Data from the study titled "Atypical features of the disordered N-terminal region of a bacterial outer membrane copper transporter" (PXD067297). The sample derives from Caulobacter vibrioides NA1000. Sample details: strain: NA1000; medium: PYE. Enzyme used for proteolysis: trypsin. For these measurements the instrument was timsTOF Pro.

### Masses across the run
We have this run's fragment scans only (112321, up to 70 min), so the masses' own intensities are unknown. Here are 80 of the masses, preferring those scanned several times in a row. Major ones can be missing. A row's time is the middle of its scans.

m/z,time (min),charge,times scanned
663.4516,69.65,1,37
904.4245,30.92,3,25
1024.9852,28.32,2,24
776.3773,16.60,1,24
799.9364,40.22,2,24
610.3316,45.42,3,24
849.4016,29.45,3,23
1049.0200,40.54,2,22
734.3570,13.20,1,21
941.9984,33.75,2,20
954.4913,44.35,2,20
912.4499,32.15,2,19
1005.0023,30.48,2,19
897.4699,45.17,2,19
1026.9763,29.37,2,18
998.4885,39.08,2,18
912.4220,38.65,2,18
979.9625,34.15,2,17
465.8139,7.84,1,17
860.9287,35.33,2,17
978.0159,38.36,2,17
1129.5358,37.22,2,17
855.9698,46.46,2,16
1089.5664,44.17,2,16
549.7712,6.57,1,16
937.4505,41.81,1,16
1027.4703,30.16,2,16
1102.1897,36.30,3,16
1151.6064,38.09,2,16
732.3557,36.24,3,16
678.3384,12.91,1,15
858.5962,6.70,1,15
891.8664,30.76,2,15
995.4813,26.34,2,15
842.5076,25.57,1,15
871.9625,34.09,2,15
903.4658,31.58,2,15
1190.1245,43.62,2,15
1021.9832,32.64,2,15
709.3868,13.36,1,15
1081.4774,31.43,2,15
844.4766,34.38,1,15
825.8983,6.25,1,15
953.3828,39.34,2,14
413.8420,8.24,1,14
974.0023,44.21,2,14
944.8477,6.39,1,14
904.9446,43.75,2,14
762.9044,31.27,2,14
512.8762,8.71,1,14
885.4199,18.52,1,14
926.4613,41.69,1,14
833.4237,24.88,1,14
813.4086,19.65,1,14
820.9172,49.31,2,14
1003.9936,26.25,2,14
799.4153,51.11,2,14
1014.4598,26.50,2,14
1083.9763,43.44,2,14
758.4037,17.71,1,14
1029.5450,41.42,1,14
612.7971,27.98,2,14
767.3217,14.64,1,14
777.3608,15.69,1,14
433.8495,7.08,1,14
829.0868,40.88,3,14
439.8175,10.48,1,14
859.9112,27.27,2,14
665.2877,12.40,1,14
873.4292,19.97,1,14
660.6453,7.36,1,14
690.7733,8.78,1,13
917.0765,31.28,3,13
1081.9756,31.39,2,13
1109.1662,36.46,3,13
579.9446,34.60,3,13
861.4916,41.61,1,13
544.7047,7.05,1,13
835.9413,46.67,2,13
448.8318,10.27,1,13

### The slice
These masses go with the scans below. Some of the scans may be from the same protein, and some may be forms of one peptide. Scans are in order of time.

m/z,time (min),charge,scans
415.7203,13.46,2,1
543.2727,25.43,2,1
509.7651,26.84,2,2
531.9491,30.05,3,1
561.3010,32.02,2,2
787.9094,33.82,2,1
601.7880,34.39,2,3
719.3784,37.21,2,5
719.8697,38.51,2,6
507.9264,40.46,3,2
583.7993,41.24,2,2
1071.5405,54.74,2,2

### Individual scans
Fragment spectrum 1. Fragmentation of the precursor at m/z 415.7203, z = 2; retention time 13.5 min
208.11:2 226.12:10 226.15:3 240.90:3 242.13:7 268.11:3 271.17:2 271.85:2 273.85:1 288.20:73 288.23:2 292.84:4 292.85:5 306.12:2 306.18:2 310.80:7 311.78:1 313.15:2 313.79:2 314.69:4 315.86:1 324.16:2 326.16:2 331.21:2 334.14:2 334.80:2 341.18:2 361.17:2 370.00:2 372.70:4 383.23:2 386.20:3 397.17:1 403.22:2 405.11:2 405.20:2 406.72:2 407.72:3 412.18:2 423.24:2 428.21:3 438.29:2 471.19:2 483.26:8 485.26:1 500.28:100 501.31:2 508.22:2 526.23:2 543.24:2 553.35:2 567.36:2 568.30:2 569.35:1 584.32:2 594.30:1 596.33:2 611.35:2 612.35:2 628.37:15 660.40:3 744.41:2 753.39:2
Peaks accounted for:
int KP 226.15
y4-NH3++ 242.13
y2-NH3+ 271.17
y2+ 288.20
y5-NH3++ 306.18
b3-H2O+ 313.15
y5++ 314.69
y3-NH3+ 386.20
y3+ 403.22
parent-H2O++ 406.72
b4+ 428.21
y4-NH3+ 483.26
y4+ 500.28
b5+ 543.24
y5-NH3+ 611.35
y5+ 628.37
Peptide: SDKPDLR
Confidence: 90%

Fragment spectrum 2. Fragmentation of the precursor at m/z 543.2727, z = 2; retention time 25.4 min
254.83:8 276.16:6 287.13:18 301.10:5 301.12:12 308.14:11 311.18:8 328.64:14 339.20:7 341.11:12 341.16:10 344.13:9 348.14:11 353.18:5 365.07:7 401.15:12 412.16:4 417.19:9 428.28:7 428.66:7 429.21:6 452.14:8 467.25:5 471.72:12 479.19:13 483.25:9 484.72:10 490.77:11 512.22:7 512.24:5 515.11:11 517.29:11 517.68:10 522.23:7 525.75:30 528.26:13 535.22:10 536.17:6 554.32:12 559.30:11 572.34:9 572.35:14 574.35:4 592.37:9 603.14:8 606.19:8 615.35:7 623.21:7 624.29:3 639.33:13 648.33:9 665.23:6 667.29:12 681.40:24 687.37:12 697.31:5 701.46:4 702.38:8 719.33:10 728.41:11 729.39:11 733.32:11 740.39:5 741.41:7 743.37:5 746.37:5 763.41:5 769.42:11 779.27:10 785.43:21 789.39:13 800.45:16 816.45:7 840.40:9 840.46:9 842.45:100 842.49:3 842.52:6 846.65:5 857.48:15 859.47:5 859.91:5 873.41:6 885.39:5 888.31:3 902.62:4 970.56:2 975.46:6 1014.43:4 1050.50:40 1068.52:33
Peaks accounted for:
b3+ 301.12
b4-NH3+ 341.11
y4+ 428.28
y7+ 728.41
y8+ 785.43
y9+ 842.45
Peptide: DQGGWGGPIAK
Confidence: 50%
Not ruled out: another sequence or form, 50%

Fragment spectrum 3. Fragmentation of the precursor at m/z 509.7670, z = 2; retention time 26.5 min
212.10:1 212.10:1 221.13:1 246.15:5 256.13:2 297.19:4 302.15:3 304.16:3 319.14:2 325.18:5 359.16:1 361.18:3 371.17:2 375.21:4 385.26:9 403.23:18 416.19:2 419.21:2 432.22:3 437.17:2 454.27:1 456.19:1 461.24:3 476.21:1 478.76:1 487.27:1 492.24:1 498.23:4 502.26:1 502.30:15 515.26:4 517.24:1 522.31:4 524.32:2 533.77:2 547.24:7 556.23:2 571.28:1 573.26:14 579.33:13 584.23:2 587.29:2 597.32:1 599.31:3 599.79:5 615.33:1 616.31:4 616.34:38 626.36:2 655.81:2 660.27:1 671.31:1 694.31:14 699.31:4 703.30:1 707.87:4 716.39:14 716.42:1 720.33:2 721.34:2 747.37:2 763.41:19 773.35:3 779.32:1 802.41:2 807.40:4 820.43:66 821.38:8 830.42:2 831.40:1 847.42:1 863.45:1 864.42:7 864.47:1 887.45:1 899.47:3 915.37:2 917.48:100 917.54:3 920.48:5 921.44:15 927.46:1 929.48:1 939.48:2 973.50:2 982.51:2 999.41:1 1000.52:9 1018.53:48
Peaks accounted for:
b3+ 256.13
int PGF 302.15
y2+ 304.16
int GFN 319.14
y3+ 403.23
int PGFN 416.19
y4+ 502.30
int PGFNV 515.26
b5+ 517.24
y5-NH3+ 599.31
b6+ 616.31
y5+ 616.34
y6+ 763.41
y7-H2O+ 802.41
y7+ 820.43
y8-H2O+ 899.47
y8+ 917.48
parent+ 1018.53
Peptide: TPGFNVVER
Confidence: 99%

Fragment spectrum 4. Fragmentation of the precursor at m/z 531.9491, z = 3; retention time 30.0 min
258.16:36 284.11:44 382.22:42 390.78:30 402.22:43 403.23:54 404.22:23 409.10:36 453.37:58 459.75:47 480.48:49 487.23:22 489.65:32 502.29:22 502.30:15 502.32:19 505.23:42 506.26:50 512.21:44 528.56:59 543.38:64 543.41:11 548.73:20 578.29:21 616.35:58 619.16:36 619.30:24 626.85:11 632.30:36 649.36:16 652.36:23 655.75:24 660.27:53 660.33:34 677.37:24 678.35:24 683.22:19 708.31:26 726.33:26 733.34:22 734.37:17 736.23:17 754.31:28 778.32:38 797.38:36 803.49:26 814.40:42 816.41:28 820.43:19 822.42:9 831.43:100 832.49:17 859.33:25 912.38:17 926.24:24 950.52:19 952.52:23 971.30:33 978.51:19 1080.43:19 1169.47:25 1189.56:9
Compared with scan 3, this peptide measures about 575.31 Da heavier. Shared peaks include that scan's y3+, y4+, y5+ and y7+. Shifted by that mass: scan 3's b3+ to 831.43 (b8+ here).
Peaks accounted for:
y6++ 382.22
y3+ 403.23
y4+ 502.30
y5+ 616.35
b6+ 677.37
y7+ 820.43
b8+ 831.43
b9+ 978.51
Peptide: VLHPETPGFNVVER
Confidence: 90%

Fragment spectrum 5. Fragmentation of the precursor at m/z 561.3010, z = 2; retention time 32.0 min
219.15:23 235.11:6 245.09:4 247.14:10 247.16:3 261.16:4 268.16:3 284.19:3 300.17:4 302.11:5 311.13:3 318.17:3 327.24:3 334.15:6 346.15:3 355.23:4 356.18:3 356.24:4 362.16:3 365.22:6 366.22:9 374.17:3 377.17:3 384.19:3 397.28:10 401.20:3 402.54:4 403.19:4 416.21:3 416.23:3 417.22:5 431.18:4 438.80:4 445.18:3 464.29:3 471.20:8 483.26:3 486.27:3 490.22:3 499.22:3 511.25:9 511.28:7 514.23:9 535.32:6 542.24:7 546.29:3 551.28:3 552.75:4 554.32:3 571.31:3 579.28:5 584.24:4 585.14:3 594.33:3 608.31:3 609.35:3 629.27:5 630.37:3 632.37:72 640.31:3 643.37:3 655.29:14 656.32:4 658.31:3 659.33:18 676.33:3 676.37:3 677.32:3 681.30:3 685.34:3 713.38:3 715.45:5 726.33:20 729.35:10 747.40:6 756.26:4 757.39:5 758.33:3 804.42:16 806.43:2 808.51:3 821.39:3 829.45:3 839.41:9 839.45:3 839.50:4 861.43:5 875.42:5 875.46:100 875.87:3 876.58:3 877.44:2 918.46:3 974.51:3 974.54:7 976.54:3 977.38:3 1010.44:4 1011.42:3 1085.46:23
Peaks accounted for:
a2+ 219.15
b2+ 247.14
y5++ 268.16
b3-H2O+ 300.17
y3+ 365.22
y4+ 464.29
int PAVFA 486.27
b5+ 490.22
y5+ 535.32
y6+ 632.37
b7-H2O+ 640.31
b7+ 658.31
y7+ 747.40
b8+ 757.39
y8+ 804.42
y9+ 875.46
y10+ 974.54
Peptide: FVAGDPAVFAK
Confidence: 99%

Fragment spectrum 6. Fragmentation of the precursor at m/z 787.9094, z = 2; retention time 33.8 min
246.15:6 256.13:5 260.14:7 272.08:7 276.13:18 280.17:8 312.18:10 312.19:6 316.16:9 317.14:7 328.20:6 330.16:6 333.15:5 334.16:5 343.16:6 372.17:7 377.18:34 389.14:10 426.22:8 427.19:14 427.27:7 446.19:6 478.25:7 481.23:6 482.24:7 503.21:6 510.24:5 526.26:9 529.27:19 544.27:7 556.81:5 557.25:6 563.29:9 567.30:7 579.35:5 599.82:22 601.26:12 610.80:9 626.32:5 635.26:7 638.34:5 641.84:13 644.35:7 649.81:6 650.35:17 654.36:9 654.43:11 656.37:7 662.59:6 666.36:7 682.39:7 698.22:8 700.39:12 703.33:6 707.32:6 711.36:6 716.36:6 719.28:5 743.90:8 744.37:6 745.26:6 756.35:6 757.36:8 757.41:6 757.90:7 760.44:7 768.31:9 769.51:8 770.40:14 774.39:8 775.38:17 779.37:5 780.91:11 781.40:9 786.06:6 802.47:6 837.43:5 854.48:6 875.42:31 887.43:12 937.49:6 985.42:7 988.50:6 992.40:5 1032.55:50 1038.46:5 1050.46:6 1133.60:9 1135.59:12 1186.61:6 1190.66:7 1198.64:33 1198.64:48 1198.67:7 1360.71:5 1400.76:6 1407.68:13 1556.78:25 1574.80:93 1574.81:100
Peaks accounted for:
y2+ 246.15
int TPI 312.19
y7-H2O++ 343.16
b3+ 377.18
y5+ 529.27
y12++ 599.82
y13-NH3++ 641.84
y13++ 650.35
b6-H2O+ 682.39
b6+ 700.39
y7+ 703.33
y8-H2O+ 756.35
b8-H2O+ 854.48
y9+ 875.42
y10+ 988.50
y12+ 1198.64
parent+ 1574.81
Peptide: FQTPILTASSPEGAR
Confidence: 99%

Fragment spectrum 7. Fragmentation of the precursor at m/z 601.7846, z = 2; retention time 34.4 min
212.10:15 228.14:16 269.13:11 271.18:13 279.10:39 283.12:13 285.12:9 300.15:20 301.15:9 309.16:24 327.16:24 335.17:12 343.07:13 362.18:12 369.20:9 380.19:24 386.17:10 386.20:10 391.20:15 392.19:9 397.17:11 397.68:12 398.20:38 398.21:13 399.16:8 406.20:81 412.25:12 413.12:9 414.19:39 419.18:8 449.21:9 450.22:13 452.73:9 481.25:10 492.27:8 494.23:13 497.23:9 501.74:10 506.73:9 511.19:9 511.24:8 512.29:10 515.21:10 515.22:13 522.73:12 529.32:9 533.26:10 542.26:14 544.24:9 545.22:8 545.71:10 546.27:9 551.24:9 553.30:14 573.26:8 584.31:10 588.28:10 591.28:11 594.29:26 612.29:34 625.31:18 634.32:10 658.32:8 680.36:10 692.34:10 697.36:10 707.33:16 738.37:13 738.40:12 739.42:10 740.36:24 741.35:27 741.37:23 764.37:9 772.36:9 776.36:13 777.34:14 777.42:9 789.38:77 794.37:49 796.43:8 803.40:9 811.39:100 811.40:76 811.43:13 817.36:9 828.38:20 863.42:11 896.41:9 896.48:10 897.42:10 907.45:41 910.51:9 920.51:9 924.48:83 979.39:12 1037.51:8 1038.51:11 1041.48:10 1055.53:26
Peaks accounted for:
y2+ 279.10
int LGE 300.15
int TQA 301.15
int PTQ-H2O 309.16
int PTQ 327.16
a4+ 386.20
y3+ 392.19
b4-NH3+ 397.17
int PTQA 398.20
b4+ 414.19
b5-NH3+ 494.23
y5-H2O+ 573.26
y5+ 591.28
b6-H2O+ 594.29
b6+ 612.29
y6+ 692.34
b7+ 740.36
y7-NH3+ 772.36
y7+ 789.38
b8-NH3+ 794.37
b8+ 811.40
a9+ 896.48
b9-NH3+ 907.45
b9+ 924.48
b10-H2O+ 1037.51
b10-NH3+ 1038.51
b10+ 1055.53
Peptide: NLGEPTQALME
Confidence: 99%

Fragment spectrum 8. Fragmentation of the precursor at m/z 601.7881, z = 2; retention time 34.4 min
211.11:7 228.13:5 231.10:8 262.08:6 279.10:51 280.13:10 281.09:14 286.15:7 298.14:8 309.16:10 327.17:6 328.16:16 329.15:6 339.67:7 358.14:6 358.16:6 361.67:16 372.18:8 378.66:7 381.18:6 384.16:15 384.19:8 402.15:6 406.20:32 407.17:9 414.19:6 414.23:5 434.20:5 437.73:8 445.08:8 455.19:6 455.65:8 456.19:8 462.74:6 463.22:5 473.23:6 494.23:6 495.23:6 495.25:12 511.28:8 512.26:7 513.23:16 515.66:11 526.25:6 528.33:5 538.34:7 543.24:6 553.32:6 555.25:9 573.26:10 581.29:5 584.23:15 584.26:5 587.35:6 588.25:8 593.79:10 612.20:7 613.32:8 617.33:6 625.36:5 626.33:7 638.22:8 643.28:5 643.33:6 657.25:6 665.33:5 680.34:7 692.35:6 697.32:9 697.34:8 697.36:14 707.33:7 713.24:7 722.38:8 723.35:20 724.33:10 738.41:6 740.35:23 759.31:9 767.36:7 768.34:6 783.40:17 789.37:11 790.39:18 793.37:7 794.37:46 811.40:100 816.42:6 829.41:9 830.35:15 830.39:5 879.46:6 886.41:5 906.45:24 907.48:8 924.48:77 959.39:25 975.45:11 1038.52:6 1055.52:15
The same precursor as scan 7 and at about the same time. Shared peaks include that scan's b7+, b8+, b9+, b10+, y2+ and y7+.
Peaks accounted for:
b2-NH3+ 211.11
y2+ 279.10
int PTQ-H2O 309.16
int PTQ 327.17
int TQAL 414.23
y4+ 463.22
b5-NH3+ 494.23
y5-H2O+ 573.26
b7+ 740.35
a8+ 783.40
y7+ 789.37
b8-H2O+ 793.37
b8-NH3+ 794.37
b8+ 811.40
b9-H2O+ 906.45
b9+ 924.48
y9+ 975.45
b10+ 1055.52
Peptide: NLGEPTQALME
Confidence: 98%

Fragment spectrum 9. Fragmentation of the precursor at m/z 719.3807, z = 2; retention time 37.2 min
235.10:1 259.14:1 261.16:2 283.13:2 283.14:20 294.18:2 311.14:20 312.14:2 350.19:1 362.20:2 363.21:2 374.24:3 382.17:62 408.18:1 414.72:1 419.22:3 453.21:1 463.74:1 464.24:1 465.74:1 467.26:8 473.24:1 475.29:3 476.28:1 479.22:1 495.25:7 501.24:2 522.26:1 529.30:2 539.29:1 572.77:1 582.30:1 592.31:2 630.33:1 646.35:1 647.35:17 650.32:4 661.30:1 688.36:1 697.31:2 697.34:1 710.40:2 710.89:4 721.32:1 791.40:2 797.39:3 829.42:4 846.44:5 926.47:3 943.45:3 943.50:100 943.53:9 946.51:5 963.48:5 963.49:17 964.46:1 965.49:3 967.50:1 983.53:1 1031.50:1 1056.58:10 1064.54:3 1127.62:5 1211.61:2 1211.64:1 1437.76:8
Peaks accounted for:
a2+ 283.14
y2+ 294.18
b2+ 311.14
b3+ 382.17
y8-NH3++ 463.74
y8-NH3++ isotope 464.24
a4+ 467.26
b4+ 495.25
int PQQF 501.24
int PQAPQ 522.26
b5+ 592.31
y5-NH3+ 630.33
y5+ 647.35
int PQAPQQ 650.32
b7+ 791.40
y7-NH3+ 829.42
y7+ 846.44
y8-NH3+ 926.47
y8+ 943.50
y9+ 1056.58
y10+ 1127.62
Peptide: FYALPQAPQQFK
Confidence: 99%
Likely also present: ILFTPAVNYNTGK, charge 2, m/z 719.39; its peaks: b3+ 374.24, y4+ 419.22, y9+ 963.49, y10+ 1064.54, y11+ 1211.61

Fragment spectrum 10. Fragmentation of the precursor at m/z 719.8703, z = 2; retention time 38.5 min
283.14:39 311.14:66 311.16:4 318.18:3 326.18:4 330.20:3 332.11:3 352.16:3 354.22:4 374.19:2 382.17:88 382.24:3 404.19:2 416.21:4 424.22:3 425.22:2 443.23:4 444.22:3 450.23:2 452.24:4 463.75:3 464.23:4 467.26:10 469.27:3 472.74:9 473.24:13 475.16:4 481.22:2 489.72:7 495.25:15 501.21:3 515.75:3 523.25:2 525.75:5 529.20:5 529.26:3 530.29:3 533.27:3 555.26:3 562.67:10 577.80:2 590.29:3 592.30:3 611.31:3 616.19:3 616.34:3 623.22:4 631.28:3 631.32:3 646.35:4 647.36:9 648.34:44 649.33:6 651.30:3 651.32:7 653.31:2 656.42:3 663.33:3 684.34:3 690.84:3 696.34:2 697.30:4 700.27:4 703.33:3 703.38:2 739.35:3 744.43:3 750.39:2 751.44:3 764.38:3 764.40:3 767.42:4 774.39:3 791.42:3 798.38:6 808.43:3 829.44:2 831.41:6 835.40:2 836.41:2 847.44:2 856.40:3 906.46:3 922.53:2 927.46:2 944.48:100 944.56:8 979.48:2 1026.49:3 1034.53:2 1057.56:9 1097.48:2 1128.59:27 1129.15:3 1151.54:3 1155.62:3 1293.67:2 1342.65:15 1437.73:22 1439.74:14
Peaks accounted for:
a2+ 283.14
b2+ 311.14
b3+ 382.17
y7++ 424.22
y8-NH3++ 464.23
a4+ 467.26
y8++ 472.74
b4+ 495.25
int PQAPQ[Deamidated] 523.25
y4-H2O+ 533.27
b5+ 592.30
y5-NH3+ 631.32
y11++ 646.35
y5+ 648.34
b7-NH3+ 774.39
y7+ 847.44
y8-NH3+ 927.46
y8+ 944.48
y9+ 1057.56
y10+ 1128.59
Peptide: FYALPQAPQ[Deamidated]QFK
Confidence: 50%
Not ruled out: FYALPQAPQQ[Deamidated]FK, 35%; FYALPQ[Deamidated]APQQFK, 10%

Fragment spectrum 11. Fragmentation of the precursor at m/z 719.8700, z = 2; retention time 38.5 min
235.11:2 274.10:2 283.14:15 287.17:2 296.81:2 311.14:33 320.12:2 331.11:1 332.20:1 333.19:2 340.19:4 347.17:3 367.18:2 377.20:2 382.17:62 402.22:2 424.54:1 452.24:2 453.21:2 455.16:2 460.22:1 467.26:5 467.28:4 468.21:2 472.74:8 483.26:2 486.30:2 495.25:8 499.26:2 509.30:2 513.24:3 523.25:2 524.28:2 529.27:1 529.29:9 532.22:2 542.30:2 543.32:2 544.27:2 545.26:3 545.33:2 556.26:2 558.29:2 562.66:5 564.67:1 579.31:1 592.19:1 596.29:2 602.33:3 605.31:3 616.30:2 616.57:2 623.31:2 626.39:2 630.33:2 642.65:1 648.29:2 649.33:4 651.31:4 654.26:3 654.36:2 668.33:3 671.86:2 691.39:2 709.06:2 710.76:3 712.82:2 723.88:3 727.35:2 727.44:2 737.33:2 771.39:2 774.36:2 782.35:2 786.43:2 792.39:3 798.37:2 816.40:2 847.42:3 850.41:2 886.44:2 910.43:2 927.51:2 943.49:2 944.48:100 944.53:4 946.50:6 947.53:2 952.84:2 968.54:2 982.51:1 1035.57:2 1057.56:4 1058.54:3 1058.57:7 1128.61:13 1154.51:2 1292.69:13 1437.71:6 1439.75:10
Against scan 9, this peptide measures about 0.98 Da heavier. Recurring here: scan 9's b2+ and b3+. Shifted by that mass: scan 9's b7+ to 792.39, y7+ to 847.42, y8+ to 944.48, y9+ to 1057.56, y10+ to 1128.61.
Peaks accounted for:
int YA 235.11
a2+ 283.14
b2+ 311.14
int LPQ[Deamidated] 340.19
b3+ 382.17
y8++ 472.74
int PQ[Deamidated]APQ 523.25
y9++ 529.29
y5-NH3+ 630.33
int PQ[Deamidated]APQQ 651.31
b7+ 792.39
y7+ 847.42
y8+ 944.48
y9+ 1057.56
y10+ 1128.61
Peptide: FYALPQ[Deamidated]APQQFK
Confidence: 60%
Not ruled out: FYALPQAPQ[Deamidated]QFK, 5%; another sequence or form, 35%

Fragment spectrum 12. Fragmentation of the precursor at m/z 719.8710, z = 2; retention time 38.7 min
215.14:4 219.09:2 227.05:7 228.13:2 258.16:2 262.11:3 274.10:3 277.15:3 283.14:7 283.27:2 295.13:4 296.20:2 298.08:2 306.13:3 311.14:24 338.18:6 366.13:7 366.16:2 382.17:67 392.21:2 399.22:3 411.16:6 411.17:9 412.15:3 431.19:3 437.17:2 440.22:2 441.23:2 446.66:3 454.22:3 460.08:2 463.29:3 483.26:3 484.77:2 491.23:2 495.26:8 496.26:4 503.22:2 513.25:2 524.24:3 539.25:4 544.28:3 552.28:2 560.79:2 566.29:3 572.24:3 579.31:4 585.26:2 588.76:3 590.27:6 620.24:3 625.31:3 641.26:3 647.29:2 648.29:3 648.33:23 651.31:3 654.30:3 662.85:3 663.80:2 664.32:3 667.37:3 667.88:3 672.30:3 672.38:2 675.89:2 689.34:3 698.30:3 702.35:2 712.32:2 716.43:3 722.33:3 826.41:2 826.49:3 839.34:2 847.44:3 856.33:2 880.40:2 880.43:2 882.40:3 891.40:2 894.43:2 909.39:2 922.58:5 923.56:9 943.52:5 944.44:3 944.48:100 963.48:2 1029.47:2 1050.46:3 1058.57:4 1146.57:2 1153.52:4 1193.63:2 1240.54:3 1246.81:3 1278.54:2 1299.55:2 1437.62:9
Peaks accounted for: none
Peptide: no reliable match

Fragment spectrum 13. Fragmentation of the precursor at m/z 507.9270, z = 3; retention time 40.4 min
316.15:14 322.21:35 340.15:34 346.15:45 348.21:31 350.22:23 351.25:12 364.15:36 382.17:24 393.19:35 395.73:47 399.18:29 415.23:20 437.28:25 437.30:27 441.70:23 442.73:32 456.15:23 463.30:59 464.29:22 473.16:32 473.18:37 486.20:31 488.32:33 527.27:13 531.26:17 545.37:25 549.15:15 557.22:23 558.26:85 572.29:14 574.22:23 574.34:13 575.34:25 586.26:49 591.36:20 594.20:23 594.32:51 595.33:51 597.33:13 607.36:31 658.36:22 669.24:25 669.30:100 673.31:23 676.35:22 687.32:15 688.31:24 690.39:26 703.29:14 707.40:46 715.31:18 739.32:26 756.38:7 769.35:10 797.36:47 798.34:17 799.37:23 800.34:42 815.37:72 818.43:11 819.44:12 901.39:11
Peaks accounted for:
int VLH 350.22
y3+ 382.17
b7-H2O++ 399.18
int LVLH 463.30
b4+ 473.18
a5+ 558.26
b5+ 586.26
y5+ 594.32
b6-H2O+ 669.30
b6+ 687.32
y6+ 707.40
b7-H2O+ 797.36
b7-NH3+ 798.34
b7+ 815.37
y7-NH3+ 818.43
Peptide: DHYGLTQLVLHPE
Confidence: 99%

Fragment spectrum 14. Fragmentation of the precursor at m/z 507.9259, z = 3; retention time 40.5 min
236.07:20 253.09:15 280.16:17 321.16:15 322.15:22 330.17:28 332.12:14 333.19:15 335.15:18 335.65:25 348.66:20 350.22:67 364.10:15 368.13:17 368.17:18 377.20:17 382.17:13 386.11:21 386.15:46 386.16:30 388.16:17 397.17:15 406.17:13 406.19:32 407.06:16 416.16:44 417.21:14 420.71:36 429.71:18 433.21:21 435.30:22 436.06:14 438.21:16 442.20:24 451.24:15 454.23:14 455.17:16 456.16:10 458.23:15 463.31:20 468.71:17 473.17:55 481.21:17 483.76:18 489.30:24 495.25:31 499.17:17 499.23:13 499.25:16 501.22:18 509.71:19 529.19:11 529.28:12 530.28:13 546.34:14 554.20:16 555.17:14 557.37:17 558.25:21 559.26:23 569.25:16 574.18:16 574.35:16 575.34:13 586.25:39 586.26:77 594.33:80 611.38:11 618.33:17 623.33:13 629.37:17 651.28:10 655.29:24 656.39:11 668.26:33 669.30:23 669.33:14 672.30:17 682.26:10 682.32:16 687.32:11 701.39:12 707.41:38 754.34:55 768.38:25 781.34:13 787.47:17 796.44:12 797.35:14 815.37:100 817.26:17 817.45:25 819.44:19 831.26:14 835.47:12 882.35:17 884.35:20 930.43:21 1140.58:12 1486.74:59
Same precursor as scan 13 and at about the same time. The peaks in common include that scan's b4+, b5+, b6+, b7+, y3+, y5+ and y6+.
Peaks accounted for:
b2+ 253.09
b6-H2O++ 335.15
int VLH 350.22
y3+ 382.17
a3+ 388.16
b3+ 416.16
b4-H2O+ 455.17
b4+ 473.17
y4+ 495.25
b5+ 586.26
y5+ 594.33
b6-H2O+ 669.30
b6+ 687.32
y6+ 707.41
b7-H2O+ 797.35
b7+ 815.37
y7-H2O+ 817.45
y7+ 835.47
b10+ 1140.58
Peptide: DHYGLTQLVLHPE
Confidence: 99%

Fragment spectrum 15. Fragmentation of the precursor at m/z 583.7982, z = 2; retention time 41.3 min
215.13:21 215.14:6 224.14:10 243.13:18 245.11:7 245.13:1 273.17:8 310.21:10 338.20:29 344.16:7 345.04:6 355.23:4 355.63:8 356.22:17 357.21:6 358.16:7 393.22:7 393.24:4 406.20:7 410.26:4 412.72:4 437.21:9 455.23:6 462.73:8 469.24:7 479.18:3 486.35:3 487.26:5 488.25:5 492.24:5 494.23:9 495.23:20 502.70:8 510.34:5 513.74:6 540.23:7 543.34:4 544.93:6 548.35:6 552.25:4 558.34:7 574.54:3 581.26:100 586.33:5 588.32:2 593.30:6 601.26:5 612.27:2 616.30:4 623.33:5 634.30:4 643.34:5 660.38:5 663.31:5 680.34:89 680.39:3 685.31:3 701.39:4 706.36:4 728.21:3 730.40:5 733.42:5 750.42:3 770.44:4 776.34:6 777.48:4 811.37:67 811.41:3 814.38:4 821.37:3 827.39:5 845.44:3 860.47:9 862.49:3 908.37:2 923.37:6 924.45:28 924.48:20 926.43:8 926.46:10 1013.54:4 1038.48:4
Peaks accounted for:
b2+ 243.13
int LM 245.13
b3-H2O+ 338.20
b3+ 356.22
y7++ 406.20
y3+ 437.21
y8++ 462.73
b4-H2O+ 469.24
b4+ 487.26
y4+ 494.23
y5+ 581.26
b5+ 586.33
y6-NH3+ 663.31
y6+ 680.34
y7+ 811.37
y8+ 924.45
Peptide: Q[Deamidated]LLMVSGFDR
Confidence: 99%

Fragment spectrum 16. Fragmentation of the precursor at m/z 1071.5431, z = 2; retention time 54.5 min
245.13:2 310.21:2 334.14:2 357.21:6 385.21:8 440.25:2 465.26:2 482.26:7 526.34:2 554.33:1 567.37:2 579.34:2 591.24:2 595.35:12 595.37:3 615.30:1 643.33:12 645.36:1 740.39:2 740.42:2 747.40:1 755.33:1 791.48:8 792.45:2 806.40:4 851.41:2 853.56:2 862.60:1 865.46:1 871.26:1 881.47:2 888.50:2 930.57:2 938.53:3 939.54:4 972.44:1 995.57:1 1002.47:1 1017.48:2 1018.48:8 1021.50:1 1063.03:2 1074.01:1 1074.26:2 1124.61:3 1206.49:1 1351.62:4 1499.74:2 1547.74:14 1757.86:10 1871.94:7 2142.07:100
Peaks accounted for:
int LPV 310.21
int FGE 334.14
a4+ 357.21
b4+ 385.21
b5+ 482.26
b6+ 595.35
y5+ 643.33
b8+ 791.48
y6+ 806.40
b9+ 938.53
b10+ 995.57
y8+ 1018.48
parent-NH3++ 1063.03
b11+ 1124.61
y11+ 1351.62
b14+ 1499.74
y13+ 1547.74
y15+ 1757.86
parent+ 2142.07
Peptide: AAELPLPVFGEPDYPEEIR
Confidence: 99%

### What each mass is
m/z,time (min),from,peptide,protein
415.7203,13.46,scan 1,SDKPDLR,aspS
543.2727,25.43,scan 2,DQGGWGGPIAK (only a guess),"aspS, if the peptide is right"
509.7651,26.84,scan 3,TPGFNVVER,aspS
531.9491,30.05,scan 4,VLHPETPGFNVVER,aspS
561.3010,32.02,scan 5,FVAGDPAVFAK,aspS
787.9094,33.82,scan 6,FQTPILTASSPEGAR,aspS
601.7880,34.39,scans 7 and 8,NLGEPTQALME,aspS
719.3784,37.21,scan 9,FYALPQAPQQFK,aspS
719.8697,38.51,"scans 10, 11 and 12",FYALPQ[Deamidated]APQQFK (uncertain),"aspS, if the peptide is right"
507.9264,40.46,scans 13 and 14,DHYGLTQLVLHPE,aspS
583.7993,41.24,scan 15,Q[Deamidated]LLMVSGFDR,aspS
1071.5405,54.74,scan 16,AAELPLPVFGEPDYPEEIR,aspS

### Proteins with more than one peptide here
- Scans 1, 3, 4, 5, 6, 7, 8, 9, 10, 13, 14, 15 and 16: 10 peptides of Aspartate--tRNA(Asp/Asn) ligase (aspS, Q9A734). These scans cover residues 43-64, 107-125, 164-178, 191-212, 305-311, 391-401 and 413-423 of its 609 residues. Scans 2 and 11 may belong here too.